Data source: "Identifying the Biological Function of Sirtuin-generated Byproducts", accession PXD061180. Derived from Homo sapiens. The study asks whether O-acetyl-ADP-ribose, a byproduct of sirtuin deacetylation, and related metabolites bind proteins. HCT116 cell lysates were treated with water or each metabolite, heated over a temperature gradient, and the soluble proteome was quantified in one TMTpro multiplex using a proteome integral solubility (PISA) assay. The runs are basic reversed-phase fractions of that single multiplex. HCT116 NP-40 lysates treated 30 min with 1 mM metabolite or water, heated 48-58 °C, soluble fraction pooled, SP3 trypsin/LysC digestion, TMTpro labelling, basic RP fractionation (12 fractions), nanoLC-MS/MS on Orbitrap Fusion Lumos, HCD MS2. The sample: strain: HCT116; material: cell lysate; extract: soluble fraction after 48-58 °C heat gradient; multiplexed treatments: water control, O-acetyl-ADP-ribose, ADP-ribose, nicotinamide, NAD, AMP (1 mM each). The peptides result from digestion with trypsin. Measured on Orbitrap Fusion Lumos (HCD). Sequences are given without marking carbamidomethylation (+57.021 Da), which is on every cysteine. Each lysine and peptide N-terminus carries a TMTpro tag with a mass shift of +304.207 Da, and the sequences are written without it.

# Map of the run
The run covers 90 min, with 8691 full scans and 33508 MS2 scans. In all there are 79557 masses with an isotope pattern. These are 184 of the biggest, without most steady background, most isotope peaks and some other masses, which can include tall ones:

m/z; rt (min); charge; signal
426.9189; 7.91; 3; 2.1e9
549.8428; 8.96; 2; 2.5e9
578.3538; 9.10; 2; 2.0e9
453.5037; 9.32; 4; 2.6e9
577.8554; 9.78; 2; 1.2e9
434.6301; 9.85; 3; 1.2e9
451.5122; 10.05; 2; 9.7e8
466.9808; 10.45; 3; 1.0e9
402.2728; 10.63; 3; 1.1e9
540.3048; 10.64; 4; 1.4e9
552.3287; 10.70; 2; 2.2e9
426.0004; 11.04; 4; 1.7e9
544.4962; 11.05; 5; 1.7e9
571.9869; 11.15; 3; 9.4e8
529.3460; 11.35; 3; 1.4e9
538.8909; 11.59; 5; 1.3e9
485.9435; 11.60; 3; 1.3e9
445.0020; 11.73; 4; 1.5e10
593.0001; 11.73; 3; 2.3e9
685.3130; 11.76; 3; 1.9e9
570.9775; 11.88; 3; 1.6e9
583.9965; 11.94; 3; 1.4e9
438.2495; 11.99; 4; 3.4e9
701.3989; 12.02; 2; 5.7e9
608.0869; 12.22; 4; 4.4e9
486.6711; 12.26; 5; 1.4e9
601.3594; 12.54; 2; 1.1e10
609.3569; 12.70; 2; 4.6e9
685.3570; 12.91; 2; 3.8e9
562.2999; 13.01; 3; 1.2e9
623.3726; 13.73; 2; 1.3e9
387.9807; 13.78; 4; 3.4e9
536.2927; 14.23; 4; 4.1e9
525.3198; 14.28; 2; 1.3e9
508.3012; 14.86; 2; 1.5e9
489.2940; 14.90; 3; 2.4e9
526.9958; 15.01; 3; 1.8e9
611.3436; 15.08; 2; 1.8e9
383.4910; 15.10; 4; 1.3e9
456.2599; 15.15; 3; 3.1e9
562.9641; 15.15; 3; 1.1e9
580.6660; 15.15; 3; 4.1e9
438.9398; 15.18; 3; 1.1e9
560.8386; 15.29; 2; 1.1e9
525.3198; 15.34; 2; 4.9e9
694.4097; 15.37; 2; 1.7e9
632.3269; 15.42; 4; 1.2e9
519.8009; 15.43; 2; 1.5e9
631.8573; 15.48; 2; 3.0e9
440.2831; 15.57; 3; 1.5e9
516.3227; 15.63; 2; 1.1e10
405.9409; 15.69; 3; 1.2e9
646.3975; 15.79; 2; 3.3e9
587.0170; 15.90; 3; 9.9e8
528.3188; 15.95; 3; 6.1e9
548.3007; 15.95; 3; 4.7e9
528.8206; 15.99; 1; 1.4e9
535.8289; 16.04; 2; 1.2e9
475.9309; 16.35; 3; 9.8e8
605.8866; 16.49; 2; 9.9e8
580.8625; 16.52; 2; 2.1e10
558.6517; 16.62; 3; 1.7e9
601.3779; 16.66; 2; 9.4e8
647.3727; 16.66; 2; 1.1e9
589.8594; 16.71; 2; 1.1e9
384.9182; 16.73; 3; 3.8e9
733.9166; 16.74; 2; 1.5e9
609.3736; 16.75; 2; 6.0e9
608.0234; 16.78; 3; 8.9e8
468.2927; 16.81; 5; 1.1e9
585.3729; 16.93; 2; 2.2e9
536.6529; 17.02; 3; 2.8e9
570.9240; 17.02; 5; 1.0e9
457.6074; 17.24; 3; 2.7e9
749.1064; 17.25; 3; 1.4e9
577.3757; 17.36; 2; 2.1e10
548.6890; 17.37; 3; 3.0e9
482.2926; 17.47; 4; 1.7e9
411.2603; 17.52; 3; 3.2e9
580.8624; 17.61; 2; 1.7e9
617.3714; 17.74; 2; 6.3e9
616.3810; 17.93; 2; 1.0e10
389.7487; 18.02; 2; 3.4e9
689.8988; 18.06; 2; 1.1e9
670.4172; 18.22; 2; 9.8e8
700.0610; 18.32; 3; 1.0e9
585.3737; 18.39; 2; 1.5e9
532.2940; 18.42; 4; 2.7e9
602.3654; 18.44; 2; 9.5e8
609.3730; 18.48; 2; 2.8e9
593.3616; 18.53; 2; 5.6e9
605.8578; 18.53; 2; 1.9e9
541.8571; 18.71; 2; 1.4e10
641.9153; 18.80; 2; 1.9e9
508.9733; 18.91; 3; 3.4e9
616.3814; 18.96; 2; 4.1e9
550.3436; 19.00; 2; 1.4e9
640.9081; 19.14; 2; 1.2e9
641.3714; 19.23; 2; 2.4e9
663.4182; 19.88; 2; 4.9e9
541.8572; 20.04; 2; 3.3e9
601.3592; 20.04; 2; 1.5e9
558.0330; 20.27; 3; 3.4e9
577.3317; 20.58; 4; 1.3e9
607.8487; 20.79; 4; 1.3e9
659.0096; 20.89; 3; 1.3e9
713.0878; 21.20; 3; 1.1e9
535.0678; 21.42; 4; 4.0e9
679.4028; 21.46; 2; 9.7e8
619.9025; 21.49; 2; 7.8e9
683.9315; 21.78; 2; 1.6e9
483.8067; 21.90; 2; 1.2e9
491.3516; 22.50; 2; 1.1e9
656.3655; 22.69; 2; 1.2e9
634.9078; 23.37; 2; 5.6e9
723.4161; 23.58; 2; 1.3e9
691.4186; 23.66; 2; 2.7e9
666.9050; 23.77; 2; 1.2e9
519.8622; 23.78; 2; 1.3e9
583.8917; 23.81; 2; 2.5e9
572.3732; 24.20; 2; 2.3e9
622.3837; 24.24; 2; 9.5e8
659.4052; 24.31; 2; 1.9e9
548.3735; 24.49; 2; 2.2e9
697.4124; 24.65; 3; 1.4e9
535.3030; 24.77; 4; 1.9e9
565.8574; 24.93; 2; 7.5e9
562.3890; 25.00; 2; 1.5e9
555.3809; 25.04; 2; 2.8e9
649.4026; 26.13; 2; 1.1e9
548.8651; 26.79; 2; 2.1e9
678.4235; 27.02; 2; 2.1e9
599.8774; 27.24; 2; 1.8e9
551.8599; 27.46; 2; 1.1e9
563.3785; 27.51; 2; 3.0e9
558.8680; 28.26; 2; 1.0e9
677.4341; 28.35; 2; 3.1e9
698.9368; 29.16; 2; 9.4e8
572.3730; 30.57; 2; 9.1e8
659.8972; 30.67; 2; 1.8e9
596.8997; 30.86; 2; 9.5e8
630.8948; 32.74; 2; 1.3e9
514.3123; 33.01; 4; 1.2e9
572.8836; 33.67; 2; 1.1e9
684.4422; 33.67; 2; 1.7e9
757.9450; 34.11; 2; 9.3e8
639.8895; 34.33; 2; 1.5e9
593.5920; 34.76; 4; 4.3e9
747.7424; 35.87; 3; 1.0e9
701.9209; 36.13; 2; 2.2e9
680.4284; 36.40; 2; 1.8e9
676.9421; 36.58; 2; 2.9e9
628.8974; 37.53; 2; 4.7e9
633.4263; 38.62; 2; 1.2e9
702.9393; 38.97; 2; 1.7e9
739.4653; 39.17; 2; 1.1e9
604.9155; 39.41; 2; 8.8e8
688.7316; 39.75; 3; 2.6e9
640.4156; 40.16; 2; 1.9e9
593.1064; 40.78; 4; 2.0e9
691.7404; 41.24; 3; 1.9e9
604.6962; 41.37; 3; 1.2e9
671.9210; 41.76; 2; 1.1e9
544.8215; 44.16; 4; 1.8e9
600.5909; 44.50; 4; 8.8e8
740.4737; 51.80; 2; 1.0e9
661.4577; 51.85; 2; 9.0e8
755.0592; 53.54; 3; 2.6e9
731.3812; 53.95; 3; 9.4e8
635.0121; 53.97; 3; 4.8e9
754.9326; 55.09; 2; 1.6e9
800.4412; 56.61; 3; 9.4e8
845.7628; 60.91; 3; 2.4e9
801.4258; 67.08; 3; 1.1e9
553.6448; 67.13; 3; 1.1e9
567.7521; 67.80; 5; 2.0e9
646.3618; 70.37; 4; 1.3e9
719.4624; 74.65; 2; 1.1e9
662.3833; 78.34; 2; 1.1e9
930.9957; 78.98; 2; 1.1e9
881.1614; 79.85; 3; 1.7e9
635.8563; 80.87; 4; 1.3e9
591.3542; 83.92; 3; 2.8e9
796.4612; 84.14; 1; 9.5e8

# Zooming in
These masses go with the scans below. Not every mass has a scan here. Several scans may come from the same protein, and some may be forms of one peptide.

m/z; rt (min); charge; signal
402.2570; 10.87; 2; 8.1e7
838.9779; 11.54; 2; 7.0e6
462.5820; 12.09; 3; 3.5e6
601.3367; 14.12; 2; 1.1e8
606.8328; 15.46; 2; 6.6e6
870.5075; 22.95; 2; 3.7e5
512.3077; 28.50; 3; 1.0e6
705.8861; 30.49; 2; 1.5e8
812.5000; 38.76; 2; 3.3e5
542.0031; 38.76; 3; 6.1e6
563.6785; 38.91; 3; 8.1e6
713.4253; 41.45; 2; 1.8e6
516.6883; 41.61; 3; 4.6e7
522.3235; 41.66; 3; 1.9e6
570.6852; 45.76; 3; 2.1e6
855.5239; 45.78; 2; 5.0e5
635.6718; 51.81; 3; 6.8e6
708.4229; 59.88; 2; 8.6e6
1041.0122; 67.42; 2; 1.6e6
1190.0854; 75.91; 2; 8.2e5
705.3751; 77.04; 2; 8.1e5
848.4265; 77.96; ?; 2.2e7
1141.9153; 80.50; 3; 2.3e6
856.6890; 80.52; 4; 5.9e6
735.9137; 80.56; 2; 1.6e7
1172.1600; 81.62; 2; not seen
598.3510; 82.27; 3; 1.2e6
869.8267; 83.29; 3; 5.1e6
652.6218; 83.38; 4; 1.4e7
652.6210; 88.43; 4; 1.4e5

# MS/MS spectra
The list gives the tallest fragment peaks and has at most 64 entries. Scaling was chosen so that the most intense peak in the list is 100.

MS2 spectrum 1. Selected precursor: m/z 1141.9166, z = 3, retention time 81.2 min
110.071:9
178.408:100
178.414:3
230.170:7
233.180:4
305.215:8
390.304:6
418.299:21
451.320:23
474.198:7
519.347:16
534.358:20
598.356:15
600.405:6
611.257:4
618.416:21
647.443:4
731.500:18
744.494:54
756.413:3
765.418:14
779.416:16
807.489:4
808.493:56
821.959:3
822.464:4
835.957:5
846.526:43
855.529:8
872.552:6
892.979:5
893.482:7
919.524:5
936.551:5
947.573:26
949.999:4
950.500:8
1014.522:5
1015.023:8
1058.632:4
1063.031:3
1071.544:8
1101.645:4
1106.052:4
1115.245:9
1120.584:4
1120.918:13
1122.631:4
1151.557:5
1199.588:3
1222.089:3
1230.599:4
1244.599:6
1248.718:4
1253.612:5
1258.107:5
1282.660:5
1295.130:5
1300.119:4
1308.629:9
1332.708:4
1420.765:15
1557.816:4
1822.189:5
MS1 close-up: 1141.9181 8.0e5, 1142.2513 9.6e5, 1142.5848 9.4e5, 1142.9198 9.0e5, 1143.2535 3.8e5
Peptide call: LTVIDTPGFGDHINNENCWQPIM(ox)K (0.99)
Peak labels:
ion	m/z
y1	451.320
y2	598.356
y4	808.493
y5	936.551
y6	1122.631
y7	1282.660
b1	418.299
b2	519.347
b3	618.416
b4	731.500
b5	846.526
b6	947.573
b8	1101.645
b9	1248.718
b11	1420.765
b12	1557.816
b12²⁺	779.416
b13²⁺	835.957
b14²⁺	892.979
b15²⁺	949.999
b16²⁺	1014.522
b17²⁺	1071.544
b18²⁺	1151.557
b19²⁺	1244.599
b20²⁺	1308.629
y2-CH4SO	534.358
y3-CH4SO	647.443
y4-CH4SO	744.494
y5-CH4SO	872.552
y5-NH3	919.524
y6-CH4SO	1058.632
y8-CH4SO	1332.708
b3-H2O	600.405
b17-NH3²⁺	1063.031
b20-NH3²⁺	1300.119
a1	390.304
p-CH4SO³⁺	1120.584
internal PGFGD	474.198
internal PGFGDH	611.257
imm H	110.071
cleaved tag	305.215
b14²⁺ isotope	893.482
b15²⁺ isotope	950.500
b16²⁺ isotope	1015.023
p-CH4SO³⁺ isotope	1120.918

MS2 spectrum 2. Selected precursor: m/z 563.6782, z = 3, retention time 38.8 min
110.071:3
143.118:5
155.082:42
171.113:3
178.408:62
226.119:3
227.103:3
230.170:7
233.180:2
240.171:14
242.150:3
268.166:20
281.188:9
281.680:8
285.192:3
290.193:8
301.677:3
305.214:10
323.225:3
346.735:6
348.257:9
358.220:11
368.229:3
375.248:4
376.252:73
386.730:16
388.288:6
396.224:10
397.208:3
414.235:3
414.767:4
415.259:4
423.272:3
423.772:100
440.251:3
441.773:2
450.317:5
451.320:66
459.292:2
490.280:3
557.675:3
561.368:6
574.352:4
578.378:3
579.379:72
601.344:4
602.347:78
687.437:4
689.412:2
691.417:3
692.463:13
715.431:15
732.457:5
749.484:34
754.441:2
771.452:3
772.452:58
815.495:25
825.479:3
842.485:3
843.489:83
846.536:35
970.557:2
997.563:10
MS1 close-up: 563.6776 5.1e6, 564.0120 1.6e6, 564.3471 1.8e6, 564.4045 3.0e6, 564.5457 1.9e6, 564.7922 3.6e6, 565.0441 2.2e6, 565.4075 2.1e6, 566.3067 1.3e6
Peptide call: APELGAPGIQK (0.99)
Peak labels:
ion	m/z
y1	451.320
y2	579.379
y2²⁺	290.193
y3	692.463
y3²⁺	346.735
y4	749.484
y4²⁺	375.248
y5	846.536
y5²⁺	423.772
y6²⁺	459.292
b1	376.252
b3	602.347
b4	715.431
b5	772.452
b6	843.489
b8	997.563
y2-H2O	561.368
y2-NH3²⁺	281.680
y4-NH3	732.457
y5-NH3²⁺	415.259
b5-H2O	754.441
b6-H2O	825.479
a1	348.257
a3	574.352
a4	687.437
a6	815.495
p-H2O³⁺	557.675
internal LG-CO	143.118
internal PG	155.082
internal LG	171.113
internal GAP	226.119
internal PE	227.103
internal IQ	242.150
internal PGI	268.166
internal PGIQ	396.224
internal PELG	397.208
cleaved tag	305.214

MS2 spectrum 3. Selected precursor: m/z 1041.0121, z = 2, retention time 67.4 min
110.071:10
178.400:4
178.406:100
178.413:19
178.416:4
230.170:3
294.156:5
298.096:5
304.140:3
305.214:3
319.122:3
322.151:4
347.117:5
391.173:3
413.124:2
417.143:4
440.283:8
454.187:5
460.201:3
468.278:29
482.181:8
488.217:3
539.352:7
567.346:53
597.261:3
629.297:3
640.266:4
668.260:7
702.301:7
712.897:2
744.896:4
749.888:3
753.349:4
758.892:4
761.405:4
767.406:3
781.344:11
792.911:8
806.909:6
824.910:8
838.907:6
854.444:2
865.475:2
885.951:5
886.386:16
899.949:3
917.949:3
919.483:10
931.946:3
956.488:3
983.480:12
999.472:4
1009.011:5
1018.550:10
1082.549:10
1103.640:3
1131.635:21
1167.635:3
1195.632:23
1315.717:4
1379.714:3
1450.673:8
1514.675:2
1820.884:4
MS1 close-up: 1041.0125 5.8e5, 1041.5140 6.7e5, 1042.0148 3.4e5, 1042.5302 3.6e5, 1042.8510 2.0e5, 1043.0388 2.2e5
Peptide call: YVPGM(ox)DVLPSHCWIS (0.90); or YVP(ox)GMDVLPSHCWIS (0.10)
Peak labels for the leading candidate:
ion	m/z
y5	702.301
y7	886.386
y8	999.472
y13	1514.675
b1	468.278
b2	567.346
b6	983.480
b7	1082.549
b8	1195.632
b10	1379.714
b11²⁺	758.892
b12²⁺	838.907
b13²⁺	931.946
y13-CH4SO	1450.673
b6-CH4SO	919.483
b7-CH4SO	1018.550
b8-CH4SO	1131.635
b10-CH4SO	1315.717
b11-H2O²⁺	749.888
a1	440.283
a2	539.352
a8	1167.635
p-CH4SO²⁺	1009.011
internal PSH-H2O	304.140
internal PSH	322.151
internal PGM(ox)D	417.143
internal CWI	460.201
internal PSHC	482.181
internal HCWI	597.261
internal PGM(ox)DVL	629.297
internal PSHCW	668.260
internal PSHCWI	781.344
imm H	110.071
cleaved tag	305.214

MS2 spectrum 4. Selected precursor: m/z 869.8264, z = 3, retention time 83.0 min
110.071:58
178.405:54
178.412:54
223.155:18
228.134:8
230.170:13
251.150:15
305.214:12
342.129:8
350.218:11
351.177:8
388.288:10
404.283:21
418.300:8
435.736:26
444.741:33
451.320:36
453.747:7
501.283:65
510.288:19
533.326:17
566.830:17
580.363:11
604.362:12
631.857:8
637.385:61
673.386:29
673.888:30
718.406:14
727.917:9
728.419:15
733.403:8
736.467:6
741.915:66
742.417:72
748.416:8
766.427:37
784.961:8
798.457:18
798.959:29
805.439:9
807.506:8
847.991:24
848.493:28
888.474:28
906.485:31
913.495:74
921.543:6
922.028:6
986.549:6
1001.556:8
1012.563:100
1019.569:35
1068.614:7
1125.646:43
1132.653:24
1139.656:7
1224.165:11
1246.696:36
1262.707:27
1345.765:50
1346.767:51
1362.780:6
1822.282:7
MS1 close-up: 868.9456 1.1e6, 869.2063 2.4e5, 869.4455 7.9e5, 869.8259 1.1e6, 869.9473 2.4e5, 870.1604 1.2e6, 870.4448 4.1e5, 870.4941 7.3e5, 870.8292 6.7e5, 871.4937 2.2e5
Peptide call: VEANSTLLNVHIVFEGEK (0.99)
Peak labels:
ion	m/z
y1	451.320
y2	580.363
y3	637.385
y4	766.427
y5	913.495
y6	1012.563
y7	1125.646
y8	1262.707
y8²⁺	631.857
b1	404.283
b2	533.326
b3	604.362
b4	718.406
b5	805.439
b6	906.485
b7	1019.569
b8	1132.653
b9	1246.696
b10	1345.765
b11²⁺	741.915
b12²⁺	798.457
b13²⁺	847.991
y4-H2O	748.416
b6-H2O	888.474
b7-H2O	1001.556
b11-NH3²⁺	733.403
internal HI-CO	223.155
internal LN	228.134
internal HI	251.150
internal VHI	350.218
internal NVH	351.177
imm H	110.071
cleaved tag	305.214
b11²⁺ isotope	742.417
b12²⁺ isotope	798.959
b13²⁺ isotope	848.493
b10 isotope	1346.767

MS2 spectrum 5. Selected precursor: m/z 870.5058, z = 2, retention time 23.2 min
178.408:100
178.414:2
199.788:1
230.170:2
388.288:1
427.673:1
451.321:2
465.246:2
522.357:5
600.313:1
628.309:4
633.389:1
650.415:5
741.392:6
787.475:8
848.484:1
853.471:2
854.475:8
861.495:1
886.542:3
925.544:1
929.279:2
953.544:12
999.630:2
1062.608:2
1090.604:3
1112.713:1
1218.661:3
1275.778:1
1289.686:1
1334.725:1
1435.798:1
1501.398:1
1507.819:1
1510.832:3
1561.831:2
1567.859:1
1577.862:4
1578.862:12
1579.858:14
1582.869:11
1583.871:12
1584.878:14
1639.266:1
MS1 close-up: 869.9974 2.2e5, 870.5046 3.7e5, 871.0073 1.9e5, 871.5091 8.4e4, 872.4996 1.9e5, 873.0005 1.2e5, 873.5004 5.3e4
Peptide call: CYLLVHQAK (0.99)
Peak labels:
ion	m/z
y1	451.321
y2	522.357
y3	650.415
y4	787.475
y5	886.542
y6	999.630
y7	1112.713
y8	1275.778
b1	465.246
b2	628.309
b3	741.392
b4	854.475
b5	953.544
b6	1090.604
b7	1218.661
y3-NH3	633.389
a2	600.313
a5	925.544
a6	1062.608

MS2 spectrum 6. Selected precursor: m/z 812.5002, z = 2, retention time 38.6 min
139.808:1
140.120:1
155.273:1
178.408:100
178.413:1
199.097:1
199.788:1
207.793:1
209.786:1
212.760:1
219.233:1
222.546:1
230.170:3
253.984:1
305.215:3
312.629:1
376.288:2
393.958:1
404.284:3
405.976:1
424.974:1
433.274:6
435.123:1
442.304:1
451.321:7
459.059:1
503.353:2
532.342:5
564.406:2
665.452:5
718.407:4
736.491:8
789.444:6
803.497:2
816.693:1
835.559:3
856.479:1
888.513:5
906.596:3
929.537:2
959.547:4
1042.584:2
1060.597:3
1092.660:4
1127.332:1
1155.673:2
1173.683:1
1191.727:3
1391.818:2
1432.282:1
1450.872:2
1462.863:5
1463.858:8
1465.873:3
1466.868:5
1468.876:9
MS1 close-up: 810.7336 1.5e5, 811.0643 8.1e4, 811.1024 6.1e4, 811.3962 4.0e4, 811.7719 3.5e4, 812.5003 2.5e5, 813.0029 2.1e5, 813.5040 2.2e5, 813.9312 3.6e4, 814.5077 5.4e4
Peptide call: QVGEAVATLK (0.99)
Peak labels:
ion	m/z
y1	451.321
y2	564.406
y3	665.452
y4	736.491
y5	835.559
y6	906.596
y8	1092.660
y9	1191.727
b1	433.274
b2	532.342
b4	718.407
b5	789.444
b6	888.513
b7	959.547
b8	1060.597
b9	1173.683
b8-H2O	1042.584
b9-H2O	1155.673
p-H2O²⁺	803.497
cleaved tag	305.215

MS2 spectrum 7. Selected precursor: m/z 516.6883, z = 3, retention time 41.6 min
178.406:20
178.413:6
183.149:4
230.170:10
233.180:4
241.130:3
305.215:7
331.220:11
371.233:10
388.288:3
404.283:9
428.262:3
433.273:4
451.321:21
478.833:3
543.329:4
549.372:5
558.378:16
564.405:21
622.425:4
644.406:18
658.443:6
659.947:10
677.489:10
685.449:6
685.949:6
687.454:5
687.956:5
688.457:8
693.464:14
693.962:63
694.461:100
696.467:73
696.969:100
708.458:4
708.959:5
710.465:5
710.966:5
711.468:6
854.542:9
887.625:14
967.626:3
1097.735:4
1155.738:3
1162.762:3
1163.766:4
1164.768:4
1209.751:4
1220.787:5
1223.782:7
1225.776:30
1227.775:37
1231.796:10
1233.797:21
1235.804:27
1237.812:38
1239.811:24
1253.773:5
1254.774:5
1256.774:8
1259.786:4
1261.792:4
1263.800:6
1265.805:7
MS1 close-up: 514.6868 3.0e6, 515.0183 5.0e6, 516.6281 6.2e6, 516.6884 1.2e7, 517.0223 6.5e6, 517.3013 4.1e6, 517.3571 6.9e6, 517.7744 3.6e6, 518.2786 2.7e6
Peptide call: VTRPLLLK (0.80); or SRLPILIK (0.10)
Peak labels for the leading candidate:
ion	m/z
y1	451.321
y2	564.405
y3	677.489
y5	887.625
b1	404.283
b3²⁺	331.220
b7	1097.735
b7²⁺	549.372
b3-NH3	644.406
b4-NH3²⁺	371.233
b5-NH3	854.542
b6-NH3	967.626
cleaved tag	305.215

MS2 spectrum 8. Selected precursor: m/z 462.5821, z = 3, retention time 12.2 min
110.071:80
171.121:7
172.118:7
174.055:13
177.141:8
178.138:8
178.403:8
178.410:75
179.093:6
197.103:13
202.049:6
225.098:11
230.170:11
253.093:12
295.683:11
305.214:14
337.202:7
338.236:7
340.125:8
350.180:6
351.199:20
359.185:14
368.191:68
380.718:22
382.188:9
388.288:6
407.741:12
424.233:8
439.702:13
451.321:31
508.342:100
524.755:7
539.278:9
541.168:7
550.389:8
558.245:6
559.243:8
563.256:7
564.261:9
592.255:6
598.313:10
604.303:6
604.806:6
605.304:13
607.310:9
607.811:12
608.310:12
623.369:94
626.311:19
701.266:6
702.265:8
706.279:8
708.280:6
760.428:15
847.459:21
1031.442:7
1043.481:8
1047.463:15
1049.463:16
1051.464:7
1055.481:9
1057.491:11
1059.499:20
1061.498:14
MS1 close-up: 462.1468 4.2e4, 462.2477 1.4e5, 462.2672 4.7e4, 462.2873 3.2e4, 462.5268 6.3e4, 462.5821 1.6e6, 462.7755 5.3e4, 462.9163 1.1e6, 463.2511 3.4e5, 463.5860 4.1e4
Peptide call: M(ox)SSHDGK (0.95)
Peak labels:
ion	m/z
y1	451.321
y2	508.342
y3	623.369
y4	760.428
y4²⁺	380.718
y5	847.459
y5²⁺	424.233
b2	539.278
b3	626.311
b4²⁺	382.188
b5²⁺	439.702
a3	598.313
internal SH-CO	197.103
internal SH	225.098
internal HD	253.093
internal SHD	340.125
imm H	110.071
cleaved tag	305.214

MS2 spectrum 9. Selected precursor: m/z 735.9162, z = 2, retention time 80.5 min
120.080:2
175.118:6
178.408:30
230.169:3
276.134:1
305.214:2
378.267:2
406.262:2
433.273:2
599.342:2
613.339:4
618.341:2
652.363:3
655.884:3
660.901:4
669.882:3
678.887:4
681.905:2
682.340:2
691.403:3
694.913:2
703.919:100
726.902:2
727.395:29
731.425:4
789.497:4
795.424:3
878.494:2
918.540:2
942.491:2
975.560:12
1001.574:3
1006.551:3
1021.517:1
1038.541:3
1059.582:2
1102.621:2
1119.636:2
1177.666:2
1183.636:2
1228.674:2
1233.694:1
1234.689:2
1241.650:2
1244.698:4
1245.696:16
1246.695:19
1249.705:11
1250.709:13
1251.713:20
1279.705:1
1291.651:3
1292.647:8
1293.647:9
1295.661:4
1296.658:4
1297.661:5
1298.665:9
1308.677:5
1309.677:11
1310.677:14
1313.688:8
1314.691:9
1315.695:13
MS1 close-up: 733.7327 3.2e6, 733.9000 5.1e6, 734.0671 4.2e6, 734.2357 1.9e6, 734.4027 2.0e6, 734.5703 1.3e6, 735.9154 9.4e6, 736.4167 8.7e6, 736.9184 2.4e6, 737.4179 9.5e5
Peptide call: TM(ox)EIFQLLR (0.90)
Peak labels:
ion	m/z
y1	175.118
y6	789.497
y7	918.540
b1	406.262
b3	682.340
b4	795.424
b5	942.491
b7	1183.636
y8-CH4SO	1001.574
b3-CH4SO	618.341
b4-CH4SO	731.425
b5-CH4SO	878.494
b6-CH4SO	1006.551
b7-CH4SO	1119.636
a1	378.267
p-CH4SO²⁺	703.919
imm F	120.080
cleaved tag	305.214

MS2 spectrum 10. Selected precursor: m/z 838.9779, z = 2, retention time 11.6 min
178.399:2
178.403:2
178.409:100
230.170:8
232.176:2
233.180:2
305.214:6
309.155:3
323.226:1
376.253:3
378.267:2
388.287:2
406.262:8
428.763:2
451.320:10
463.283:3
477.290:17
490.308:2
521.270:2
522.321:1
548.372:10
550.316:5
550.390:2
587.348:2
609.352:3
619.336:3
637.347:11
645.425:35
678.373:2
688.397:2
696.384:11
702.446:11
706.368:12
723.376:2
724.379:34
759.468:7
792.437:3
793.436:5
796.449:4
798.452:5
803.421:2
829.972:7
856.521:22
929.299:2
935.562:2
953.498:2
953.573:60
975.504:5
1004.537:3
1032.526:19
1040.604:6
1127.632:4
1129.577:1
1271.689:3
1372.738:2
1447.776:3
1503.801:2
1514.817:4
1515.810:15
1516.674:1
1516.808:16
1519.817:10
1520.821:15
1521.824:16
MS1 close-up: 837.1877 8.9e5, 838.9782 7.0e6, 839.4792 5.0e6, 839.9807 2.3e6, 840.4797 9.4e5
Peptide call: TGSSSPPGGPPK (0.99)
Peak labels:
ion	m/z
y1	451.320
y2	548.372
y3	645.425
y4	702.446
y5	759.468
y6	856.521
y6²⁺	428.763
y7	953.573
y7²⁺	477.290
y8	1040.604
y9	1127.632
y11	1271.689
b1	406.262
b2	463.283
b3	550.316
b4	637.347
b5	724.379
b8	975.504
b9	1032.526
b10	1129.577
b4-H2O	619.336
b5-H2O	706.368
b6-H2O	803.421
a1	378.267
a3	522.321
a4	609.352
a5	696.384
a9	1004.537
p-H2O²⁺	829.972
internal PPGG	309.155
cleaved tag	305.214

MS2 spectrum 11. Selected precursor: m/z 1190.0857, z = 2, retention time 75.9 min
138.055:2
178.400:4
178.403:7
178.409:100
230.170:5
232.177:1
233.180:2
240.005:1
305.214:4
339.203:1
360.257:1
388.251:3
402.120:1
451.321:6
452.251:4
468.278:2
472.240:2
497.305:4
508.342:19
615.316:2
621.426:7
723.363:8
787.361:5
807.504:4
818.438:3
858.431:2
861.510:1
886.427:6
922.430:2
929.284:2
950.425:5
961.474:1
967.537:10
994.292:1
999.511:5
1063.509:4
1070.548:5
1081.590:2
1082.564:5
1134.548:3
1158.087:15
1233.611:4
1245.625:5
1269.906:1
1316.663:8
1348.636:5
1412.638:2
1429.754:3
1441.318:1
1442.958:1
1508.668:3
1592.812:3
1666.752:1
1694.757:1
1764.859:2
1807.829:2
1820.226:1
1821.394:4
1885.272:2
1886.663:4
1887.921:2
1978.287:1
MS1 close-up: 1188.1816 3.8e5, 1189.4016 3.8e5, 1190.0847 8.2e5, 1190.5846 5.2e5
Peptide call: M(ox)YGDYIAYDCWLGK (0.99)
Peak labels:
ion	m/z
y1	451.321
y2	508.342
y3	621.426
y4	807.504
y5	967.537
y6	1082.564
y7	1245.625
y8	1316.663
y9	1429.754
y10	1592.812
y12	1764.859
b1	452.251
b2	615.316
b4	787.361
b5	950.425
b6	1063.509
b7	1134.548
b9	1412.638
b4-CH4SO	723.363
b5-CH4SO	886.427
b6-CH4SO	999.511
b7-CH4SO	1070.548
b8-CH4SO	1233.611
b9-CH4SO	1348.636
b10-CH4SO	1508.668
b11-CH4SO	1694.757
b12-CH4SO	1807.829
a5	922.430
p-CH4SO²⁺	1158.087
cleaved tag	305.214

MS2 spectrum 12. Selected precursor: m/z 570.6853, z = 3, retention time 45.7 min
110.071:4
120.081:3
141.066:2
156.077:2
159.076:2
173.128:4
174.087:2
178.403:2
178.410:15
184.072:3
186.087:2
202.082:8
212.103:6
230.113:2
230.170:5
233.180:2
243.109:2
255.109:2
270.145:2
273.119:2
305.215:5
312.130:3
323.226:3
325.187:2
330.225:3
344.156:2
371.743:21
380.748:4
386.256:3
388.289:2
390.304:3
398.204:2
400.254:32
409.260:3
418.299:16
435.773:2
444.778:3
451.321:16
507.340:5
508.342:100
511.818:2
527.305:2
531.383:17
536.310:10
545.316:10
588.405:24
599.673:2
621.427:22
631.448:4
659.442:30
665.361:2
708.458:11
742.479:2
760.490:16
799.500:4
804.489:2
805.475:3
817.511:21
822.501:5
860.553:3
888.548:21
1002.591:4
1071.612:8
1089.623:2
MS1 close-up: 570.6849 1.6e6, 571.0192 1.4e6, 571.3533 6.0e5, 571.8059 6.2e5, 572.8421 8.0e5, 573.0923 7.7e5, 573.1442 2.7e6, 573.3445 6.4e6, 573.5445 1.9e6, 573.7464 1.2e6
Peptide call: LIGATGANSLGK (0.99)
Peak labels:
ion	m/z
y1	451.321
y2	508.342
y3	621.427
y4	708.458
y5	822.501
b1	418.299
b2	531.383
b3	588.405
b4	659.442
b5	760.490
b6	817.511
b7	888.548
b8	1002.591
b9	1089.623
y5-H2O	804.489
y5-NH3	805.475
b5-H2O	742.479
b6-H2O	799.500
b9-H2O	1071.612
a1	390.304
a4	631.448
a7	860.553
internal TG-H2O	141.066
internal TG	159.076
internal NS-CO	174.087
internal NS-H2O	184.072
internal AN	186.087
internal NS	202.082
internal GAT-H2O	212.103
internal GAT	230.113
internal GAN	243.109
internal ANS-H2O	255.109
internal ANS	273.119
internal TGAN	344.156
cleaved tag	305.215

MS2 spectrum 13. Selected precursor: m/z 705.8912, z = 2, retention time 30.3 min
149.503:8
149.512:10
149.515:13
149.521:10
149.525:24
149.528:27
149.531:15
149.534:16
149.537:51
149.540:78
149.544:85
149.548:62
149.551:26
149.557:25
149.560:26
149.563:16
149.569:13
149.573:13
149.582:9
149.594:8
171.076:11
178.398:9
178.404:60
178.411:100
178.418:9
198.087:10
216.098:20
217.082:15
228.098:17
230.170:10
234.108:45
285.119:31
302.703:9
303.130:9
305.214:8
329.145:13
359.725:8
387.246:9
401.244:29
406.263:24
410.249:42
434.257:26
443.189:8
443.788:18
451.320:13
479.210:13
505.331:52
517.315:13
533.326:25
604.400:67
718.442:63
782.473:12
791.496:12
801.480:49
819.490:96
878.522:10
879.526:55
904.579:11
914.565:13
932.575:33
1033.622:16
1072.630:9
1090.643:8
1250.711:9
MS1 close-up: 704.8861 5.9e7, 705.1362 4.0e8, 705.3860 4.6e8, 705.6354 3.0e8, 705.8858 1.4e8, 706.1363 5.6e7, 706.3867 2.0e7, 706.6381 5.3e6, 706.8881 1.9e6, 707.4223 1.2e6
Peptide call: TVVNTITGSTN (0.99)
Peak labels:
ion	m/z
y2	234.108
y5	479.210
b1	406.263
b2	505.331
b3	604.400
b4	718.442
b5	819.490
b6	932.575
b7	1033.622
b8	1090.643
y2-H2O	216.098
y2-NH3	217.082
y3-H2O	303.130
b5-H2O	801.480
b6-H2O	914.565
b8-H2O	1072.630
a5	791.496
a6	904.579
cleaved tag	305.214

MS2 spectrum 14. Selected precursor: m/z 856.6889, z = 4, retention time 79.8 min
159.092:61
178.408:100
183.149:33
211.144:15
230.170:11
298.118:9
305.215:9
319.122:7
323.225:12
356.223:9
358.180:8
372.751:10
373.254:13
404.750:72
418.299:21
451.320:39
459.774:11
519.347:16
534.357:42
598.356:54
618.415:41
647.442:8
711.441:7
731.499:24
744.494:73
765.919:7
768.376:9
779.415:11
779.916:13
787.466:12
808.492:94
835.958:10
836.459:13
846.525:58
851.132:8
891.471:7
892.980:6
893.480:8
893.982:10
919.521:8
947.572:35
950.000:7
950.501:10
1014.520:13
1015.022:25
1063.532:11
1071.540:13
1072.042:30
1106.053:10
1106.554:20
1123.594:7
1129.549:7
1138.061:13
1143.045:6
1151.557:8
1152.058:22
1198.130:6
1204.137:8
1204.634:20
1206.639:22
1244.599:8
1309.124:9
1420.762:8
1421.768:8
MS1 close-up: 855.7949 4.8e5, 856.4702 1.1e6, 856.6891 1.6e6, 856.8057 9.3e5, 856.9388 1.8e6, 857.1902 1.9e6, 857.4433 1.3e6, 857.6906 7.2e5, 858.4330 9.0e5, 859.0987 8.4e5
The same neutral mass as scan 1, in a different charge state. Shared peaks include scan 1's b15²⁺, b16²⁺, b17²⁺, b18²⁺, b19²⁺, y1, y2 and y4.
Peptide call: LTVIDTPGFGDHINNENCWQPIM(ox)K (0.99)
Peak labels:
ion	m/z
y1	451.320
y2	598.356
y3	711.441
y3²⁺	356.223
y4	808.492
y4²⁺	404.750
b1	418.299
b2	519.347
b3	618.415
b4	731.499
b5	846.525
b6	947.572
b11	1420.762
b12²⁺	779.415
b13²⁺	835.958
b14²⁺	892.980
b15²⁺	950.000
b16²⁺	1014.520
b17²⁺	1071.540
b18²⁺	1151.557
b19²⁺	1244.599
y2-CH4SO	534.357
y3-CH4SO	647.442
y4-CH4SO	744.494
y4-CH4SO²⁺	372.751
y5-NH3	919.521
b18-NH3²⁺	1143.045
internal PI-CO	183.149
internal PI	211.144
internal PIM(ox)	358.180
imm W	159.092
cleaved tag	305.215
b12²⁺ isotope	779.916
b13²⁺ isotope	836.459
b14²⁺ isotope	893.480
b14²⁺ 2nd isotope	893.982
b15²⁺ isotope	950.501
b16²⁺ isotope	1015.022
b17²⁺ isotope	1072.042
b11 isotope	1421.768

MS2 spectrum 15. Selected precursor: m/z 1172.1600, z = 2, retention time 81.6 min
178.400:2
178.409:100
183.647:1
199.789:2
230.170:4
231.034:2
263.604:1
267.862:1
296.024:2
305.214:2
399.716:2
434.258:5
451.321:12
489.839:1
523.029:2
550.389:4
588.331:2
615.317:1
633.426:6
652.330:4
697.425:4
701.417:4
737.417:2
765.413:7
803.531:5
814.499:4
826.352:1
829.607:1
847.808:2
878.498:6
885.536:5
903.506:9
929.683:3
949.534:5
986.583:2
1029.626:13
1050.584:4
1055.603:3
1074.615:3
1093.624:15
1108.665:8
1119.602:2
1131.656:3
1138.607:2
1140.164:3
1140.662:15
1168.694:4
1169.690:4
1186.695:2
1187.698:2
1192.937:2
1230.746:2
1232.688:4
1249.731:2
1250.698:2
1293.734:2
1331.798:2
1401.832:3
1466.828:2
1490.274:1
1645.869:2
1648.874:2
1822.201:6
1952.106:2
Peptide call: EM(ox)ALLATSLPEGIM(ox)VK (0.99)
Peak labels:
ion	m/z
y1	451.321
y2	550.389
y3	697.425
y7	1093.624
y9	1293.734
b1	434.258
b3	652.330
b4	765.413
b5	878.498
b6	949.534
b7	1050.584
b9	1250.698
y3-CH4SO	633.426
y5-CH4SO	803.531
y7-CH4SO	1029.626
y11-CH4SO	1401.832
b3-CH4SO	588.331
b4-CH4SO	701.417
b5-CH4SO	814.499
b6-CH4SO	885.536
b7-CH4SO	986.583
b8-H2O	1119.602
b9-CH4SO	1186.695
b9-H2O	1232.688
a4	737.417
p-CH4SO²⁺	1140.164
cleaved tag	305.214
b9-CH4SO isotope	1187.698

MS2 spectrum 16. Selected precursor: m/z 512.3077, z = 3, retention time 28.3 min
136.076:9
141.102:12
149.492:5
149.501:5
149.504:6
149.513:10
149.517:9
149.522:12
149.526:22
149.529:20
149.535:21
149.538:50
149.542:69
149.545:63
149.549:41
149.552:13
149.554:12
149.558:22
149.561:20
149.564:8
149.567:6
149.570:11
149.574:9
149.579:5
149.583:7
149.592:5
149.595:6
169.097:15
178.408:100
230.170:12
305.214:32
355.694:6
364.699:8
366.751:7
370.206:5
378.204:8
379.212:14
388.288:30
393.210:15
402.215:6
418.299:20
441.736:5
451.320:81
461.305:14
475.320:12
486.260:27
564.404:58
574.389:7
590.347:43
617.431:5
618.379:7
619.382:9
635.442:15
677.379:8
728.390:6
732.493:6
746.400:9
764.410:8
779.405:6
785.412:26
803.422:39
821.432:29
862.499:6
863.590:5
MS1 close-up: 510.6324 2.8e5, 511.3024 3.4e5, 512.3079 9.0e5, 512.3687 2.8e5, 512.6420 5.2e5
Peptide call: LGDSS(-h2o)GPALK (0.85); or LGDS(-h2o)SGPALK (0.05)
Peak labels for the leading candidate:
ion	m/z
y1	451.320
y2	564.404
y3	635.442
y4	732.493
y4²⁺	366.751
b1	418.299
b2	475.320
b3	590.347
b4	677.379
b5	746.400
b6	803.422
y3-H2O	617.431
b5-H2O	728.390
b6-H2O	785.412
cleaved tag	305.214

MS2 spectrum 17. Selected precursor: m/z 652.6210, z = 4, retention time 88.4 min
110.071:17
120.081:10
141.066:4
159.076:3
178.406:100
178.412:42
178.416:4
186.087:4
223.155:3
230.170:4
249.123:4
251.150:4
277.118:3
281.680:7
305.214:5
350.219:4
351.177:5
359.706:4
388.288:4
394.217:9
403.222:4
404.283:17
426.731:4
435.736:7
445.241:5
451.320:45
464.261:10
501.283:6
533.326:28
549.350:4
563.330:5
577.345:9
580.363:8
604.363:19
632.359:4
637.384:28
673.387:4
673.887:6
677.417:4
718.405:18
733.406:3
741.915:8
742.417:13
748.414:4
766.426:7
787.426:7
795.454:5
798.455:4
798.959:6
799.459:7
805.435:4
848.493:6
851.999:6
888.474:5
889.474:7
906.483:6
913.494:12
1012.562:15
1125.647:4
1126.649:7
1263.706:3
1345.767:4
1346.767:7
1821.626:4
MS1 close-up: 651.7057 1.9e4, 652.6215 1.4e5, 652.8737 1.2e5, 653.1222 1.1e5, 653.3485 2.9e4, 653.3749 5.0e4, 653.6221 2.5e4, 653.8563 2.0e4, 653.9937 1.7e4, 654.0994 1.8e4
Same neutral mass as scan 4, in a different charge state, but 5 min later. Shared peaks include scan 4's b12²⁺, y1, y2, y3, y4, y5, y6 and y7.
Peptide call: VEANSTLLNVHIVFEGEK (0.99)
Peak labels:
ion	m/z
y1	451.320
y2	580.363
y3	637.384
y4	766.426
y5	913.494
y6	1012.562
y7	1125.647
y7²⁺	563.330
b1	404.283
b2	533.326
b3	604.363
b4	718.405
b5	805.435
b6	906.483
b10	1345.767
b11²⁺	741.915
b12²⁺	798.455
y2-H2O²⁺	281.680
y4-H2O	748.414
b5-H2O	787.426
b6-H2O	888.474
b11-NH3²⁺	733.406
internal AN	186.087
internal HI-CO	223.155
internal FE-CO	249.123
internal HI	251.150
internal FE	277.118
internal VHI	350.219
internal NVH	351.177
internal LNVH	464.261
imm H	110.071
imm F	120.081
cleaved tag	305.214
b11²⁺ isotope	742.417
b12²⁺ isotope	798.959
b12²⁺ 2nd isotope	799.459

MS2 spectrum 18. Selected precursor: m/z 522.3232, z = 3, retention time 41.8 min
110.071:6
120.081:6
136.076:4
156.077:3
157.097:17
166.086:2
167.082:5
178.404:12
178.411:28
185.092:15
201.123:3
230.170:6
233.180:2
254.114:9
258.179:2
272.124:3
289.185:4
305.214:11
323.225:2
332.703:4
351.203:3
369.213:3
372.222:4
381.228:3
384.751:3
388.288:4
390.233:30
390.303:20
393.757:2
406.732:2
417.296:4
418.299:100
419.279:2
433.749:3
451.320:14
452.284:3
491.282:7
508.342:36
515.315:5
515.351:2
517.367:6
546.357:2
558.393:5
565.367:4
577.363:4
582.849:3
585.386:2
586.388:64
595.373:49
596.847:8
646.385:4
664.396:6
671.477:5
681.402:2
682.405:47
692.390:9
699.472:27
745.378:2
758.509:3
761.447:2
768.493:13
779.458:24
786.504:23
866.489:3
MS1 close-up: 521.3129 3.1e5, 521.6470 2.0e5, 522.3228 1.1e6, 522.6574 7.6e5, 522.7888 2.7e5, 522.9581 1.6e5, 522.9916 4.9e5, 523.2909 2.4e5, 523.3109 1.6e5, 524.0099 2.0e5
Peptide call: IPALSPSSGK (0.99)
Peak labels:
ion	m/z
y1	451.320
y2	508.342
y3	595.373
y4	682.405
y5	779.458
y5²⁺	390.233
y6	866.489
y6²⁺	433.749
b1	418.299
b2	515.351
b3	586.388
b4	699.472
b5	786.504
y3-H2O	577.363
y3-H2O²⁺	289.185
y4-H2O	664.396
y4-H2O²⁺	332.703
y5-H2O	761.447
y5-H2O²⁺	381.228
b5-H2O	768.493
a1	390.303
a3	558.393
a4	671.477
a5	758.509
internal SP-CO	157.097
internal SP-H2O	167.082
internal SP	185.092
internal LS	201.123
internal SPS-H2O	254.114
internal SPS	272.124
internal PALS	369.213
cleaved tag	305.214

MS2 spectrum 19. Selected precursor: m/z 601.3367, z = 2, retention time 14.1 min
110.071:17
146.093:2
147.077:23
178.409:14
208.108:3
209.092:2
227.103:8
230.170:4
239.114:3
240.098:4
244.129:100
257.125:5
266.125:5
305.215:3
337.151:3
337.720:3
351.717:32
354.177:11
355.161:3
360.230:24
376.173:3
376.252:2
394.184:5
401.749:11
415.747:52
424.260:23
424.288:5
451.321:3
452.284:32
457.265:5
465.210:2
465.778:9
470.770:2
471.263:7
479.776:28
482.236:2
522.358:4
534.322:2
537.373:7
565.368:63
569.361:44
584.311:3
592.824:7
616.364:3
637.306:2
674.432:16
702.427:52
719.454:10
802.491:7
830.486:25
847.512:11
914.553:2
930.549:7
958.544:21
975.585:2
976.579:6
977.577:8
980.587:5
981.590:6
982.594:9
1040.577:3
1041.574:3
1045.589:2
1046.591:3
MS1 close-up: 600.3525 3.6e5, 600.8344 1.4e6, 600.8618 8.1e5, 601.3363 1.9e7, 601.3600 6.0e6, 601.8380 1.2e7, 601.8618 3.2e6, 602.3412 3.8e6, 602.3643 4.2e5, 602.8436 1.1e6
Peptide call: FIHQQPQ (0.98)
Peak labels:
ion	m/z
y1	147.077
y2	244.129
y5	637.306
b1	452.284
b2	565.368
b3	702.427
b4	830.486
b4²⁺	415.747
b5	958.544
b5²⁺	479.776
y2-NH3	227.103
y3-H2O	354.177
y3-NH3	355.161
y4-H2O	482.236
b5-H2O²⁺	470.770
b5-NH3²⁺	471.263
a1	424.288
a2	537.373
a3	674.432
a4	802.491
a5	930.549
p-NH3²⁺	592.824
internal QQ	257.125
internal HQ	266.125
internal HQQ	394.184
imm H	110.071
cleaved tag	305.215

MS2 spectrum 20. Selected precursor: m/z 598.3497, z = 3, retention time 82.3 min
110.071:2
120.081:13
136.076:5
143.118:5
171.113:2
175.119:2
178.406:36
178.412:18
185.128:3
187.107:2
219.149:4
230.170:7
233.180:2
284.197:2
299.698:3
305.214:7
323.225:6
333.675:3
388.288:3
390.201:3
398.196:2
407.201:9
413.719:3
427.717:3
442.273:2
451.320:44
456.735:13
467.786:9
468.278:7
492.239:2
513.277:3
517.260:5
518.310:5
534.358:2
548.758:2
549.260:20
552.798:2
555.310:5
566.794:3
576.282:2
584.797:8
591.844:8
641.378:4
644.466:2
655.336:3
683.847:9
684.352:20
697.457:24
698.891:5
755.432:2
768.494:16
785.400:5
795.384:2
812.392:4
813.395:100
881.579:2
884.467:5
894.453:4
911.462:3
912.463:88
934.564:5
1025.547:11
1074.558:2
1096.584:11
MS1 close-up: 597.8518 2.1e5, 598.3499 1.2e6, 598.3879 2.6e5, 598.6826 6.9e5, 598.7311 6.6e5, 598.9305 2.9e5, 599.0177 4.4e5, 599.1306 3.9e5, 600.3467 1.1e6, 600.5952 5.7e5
Peptide call: YSEEVLAVFK (0.99)
Peak labels:
ion	m/z
y1	451.320
y2²⁺	299.698
y3	697.457
y4	768.494
y5	881.579
b1	468.278
b2	555.310
b3	684.352
b4	813.395
b5	912.463
b6	1025.547
b7	1096.584
b4-H2O	795.384
b5-H2O	894.453
a4	785.400
a5	884.467
internal AV-CO	143.118
internal AV	171.113
internal LA	185.128
internal VLA	284.197
imm F	120.081
imm Y	136.076
cleaved tag	305.214

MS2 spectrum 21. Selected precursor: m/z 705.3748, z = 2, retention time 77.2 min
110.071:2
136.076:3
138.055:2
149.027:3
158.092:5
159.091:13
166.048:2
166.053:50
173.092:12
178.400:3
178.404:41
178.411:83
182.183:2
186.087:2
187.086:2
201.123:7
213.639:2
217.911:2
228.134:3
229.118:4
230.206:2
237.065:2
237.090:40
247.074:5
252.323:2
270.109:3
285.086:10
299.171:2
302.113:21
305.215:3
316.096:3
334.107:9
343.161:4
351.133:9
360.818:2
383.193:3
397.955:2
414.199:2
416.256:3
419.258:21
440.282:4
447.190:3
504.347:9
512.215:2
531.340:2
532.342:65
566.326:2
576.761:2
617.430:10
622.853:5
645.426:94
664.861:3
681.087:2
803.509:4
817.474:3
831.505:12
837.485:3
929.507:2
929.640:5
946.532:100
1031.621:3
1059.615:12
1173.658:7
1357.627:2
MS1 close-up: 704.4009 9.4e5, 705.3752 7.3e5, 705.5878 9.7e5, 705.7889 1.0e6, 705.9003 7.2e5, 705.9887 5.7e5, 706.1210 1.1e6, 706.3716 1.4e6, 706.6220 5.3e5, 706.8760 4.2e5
Peptide call: NLIWDINAM(ox) (0.99)
Peak labels:
ion	m/z
y1	166.053
y2	237.090
y3	351.133
b1	419.258
b2	532.342
b3	645.426
b4	831.505
b5	946.532
b6	1059.615
b7	1173.658
y2-CH4SO	173.092
y3-NH3	334.107
y4-NH3	447.190
b5-NH3	929.507
a2	504.347
a3	617.430
a4	803.509
a6	1031.621
internal NA-CO	158.092
internal NA	186.087
internal DI-CO	201.123
internal IN	228.134
internal DI	229.118
internal INA	299.171
internal WD	302.113
internal DIN	343.161
internal DINA	414.199
imm W	159.091
cleaved tag	305.215

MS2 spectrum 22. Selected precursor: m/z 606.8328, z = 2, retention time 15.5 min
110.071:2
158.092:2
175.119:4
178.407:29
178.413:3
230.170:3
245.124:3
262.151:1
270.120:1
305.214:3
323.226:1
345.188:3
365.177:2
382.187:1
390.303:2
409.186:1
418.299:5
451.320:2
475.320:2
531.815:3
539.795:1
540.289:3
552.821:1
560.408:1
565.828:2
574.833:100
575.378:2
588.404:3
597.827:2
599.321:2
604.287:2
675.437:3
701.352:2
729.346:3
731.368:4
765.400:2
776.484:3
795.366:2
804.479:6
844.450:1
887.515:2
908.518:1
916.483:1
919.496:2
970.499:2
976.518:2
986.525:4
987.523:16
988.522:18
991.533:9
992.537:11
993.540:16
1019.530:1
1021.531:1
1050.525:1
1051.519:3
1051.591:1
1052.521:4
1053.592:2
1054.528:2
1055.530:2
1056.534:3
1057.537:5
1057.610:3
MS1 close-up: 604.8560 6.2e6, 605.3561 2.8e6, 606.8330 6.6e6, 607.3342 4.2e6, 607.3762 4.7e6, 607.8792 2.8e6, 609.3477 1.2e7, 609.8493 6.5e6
Peptide call: LGLSEM(ox)SR (0.90)
Peak labels:
ion	m/z
y1	175.119
y2	262.151
y3	409.186
y7	795.366
b1	418.299
b2	475.320
b3	588.404
b4	675.437
b5	804.479
y1-NH3	158.092
y2-NH3	245.124
y3-CH4SO	345.188
y7-CH4SO	731.368
b6-CH4SO	887.515
a1	390.303
a3	560.408
a5	776.484
p-CH4SO²⁺	574.833
p-H2O²⁺	597.827
cleaved tag	305.214

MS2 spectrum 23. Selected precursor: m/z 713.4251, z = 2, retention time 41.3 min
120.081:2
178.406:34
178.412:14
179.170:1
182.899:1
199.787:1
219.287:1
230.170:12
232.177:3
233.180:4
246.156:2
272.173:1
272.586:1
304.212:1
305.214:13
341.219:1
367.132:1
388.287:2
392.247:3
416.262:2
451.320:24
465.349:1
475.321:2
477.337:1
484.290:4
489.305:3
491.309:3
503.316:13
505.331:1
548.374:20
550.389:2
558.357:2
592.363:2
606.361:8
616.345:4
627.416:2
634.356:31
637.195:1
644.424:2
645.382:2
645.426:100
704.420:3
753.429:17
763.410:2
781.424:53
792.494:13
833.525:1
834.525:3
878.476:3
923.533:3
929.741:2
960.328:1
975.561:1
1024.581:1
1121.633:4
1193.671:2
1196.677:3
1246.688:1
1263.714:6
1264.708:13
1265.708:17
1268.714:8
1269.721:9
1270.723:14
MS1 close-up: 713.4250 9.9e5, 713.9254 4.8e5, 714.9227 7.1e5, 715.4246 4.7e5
Peptide call: PTMFPPK (0.99)
Peak labels:
ion	m/z
y1	451.320
y2	548.374
y3	645.426
y4	792.494
y5	923.533
y6	1024.581
b2	503.316
b3	634.356
b4	781.424
b5	878.476
y3-H2O	627.416
b3-H2O	616.345
b4-H2O	763.410
a2	475.321
a3	606.361
a4	753.429
p-H2O²⁺	704.420
imm F	120.081
cleaved tag	305.214

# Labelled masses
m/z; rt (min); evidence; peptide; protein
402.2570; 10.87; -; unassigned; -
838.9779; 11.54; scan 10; TGSSSPPGGPPK; PXN
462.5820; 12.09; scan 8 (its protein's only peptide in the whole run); M(ox)SSHDGK; ESRRB (rests on one peptide)
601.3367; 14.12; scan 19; FIHQQPQ; PXN
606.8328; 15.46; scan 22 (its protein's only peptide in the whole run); LGLSEM(ox)SR; CALB2 (rests on one peptide)
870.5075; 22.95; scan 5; CYLLVHQAK; NSUN2
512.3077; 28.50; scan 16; LGDSS(-h2o)GPALK (site uncertain); SEPTIN9
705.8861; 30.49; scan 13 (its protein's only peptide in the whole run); TVVNTITGSTN; AP3M2 (rests on one peptide)
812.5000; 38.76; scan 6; QVGEAVATLK; KIAA1217
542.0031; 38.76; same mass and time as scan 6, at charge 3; QVGEAVATLK; KIAA1217
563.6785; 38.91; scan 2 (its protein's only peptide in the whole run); APELGAPGIQK; TIMELESS (rests on one peptide)
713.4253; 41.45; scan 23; PTMFPPK; NSUN2
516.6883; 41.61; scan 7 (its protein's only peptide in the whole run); VTRPLLLK (uncertain); CPNE7, if the peptide is right (rests on one peptide)
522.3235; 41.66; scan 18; IPALSPSSGK; KIAA1217
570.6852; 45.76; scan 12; LIGATGANSLGK; MEF2A
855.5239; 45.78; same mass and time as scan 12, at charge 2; LIGATGANSLGK; MEF2A
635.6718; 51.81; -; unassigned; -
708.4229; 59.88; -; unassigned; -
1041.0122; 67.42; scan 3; YVPGM(ox)DVLPSHCWIS (site uncertain); KITLG
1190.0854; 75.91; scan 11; M(ox)YGDYIAYDCWLGK; UBE2O
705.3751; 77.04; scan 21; NLIWDINAM(ox); MED30
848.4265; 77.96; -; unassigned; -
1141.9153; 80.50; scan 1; LTVIDTPGFGDHINNENCWQPIM(ox)K; SEPTIN9
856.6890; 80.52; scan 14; LTVIDTPGFGDHINNENCWQPIM(ox)K; SEPTIN9
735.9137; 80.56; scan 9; TM(ox)EIFQLLR; MED30
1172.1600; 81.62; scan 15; EM(ox)ALLATSLPEGIM(ox)VK; UBE2O
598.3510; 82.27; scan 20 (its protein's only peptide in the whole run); YSEEVLAVFK; THOC1 (rests on one peptide)
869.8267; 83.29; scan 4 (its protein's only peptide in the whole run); VEANSTLLNVHIVFEGEK; CHORDC1 (rests on one peptide)
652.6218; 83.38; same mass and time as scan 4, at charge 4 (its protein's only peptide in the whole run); VEANSTLLNVHIVFEGEK; CHORDC1 (rests on one peptide)
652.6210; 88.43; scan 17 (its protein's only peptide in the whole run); VEANSTLLNVHIVFEGEK; CHORDC1 (rests on one peptide)

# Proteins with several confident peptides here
- Scans 1, 14 and 16: 2 peptides of Septin-9 (SEPTIN9, Q9UHD8). These scans cover residues 19-28 and 358-381 of its 586 residues.
- Scans 5 and 23: 2 peptides of RNA cytosine C(5)-methyltransferase NSUN2 (NSUN2, Q08J23). These scans cover residues 221-229 and 390-396 of its 767 residues.
- Scans 6 and 18: 2 peptides of Sickle tail protein homolog (KIAA1217, Q5T5P2). These scans cover residues 760-769 and 1802-1811 of its 1943 residues.
- Scans 9 and 21: 2 peptides of Mediator of RNA polymerase II transcription subunit 30 (MED30, Q96HR3). These scans cover residues 48-56 and 165-173 of its 178 residues.
- Scans 10 and 19: 2 peptides of Paxillin (PXN, P49023). These scans cover residues 76-82 and 318-329 of its 591 residues.
- Scans 11 and 15: 2 peptides of (E3-independent) E2 ubiquitin-conjugating enzyme (UBE2O, Q9C0C9). These scans cover residues 199-212 and 961-976 of its 1292 residues.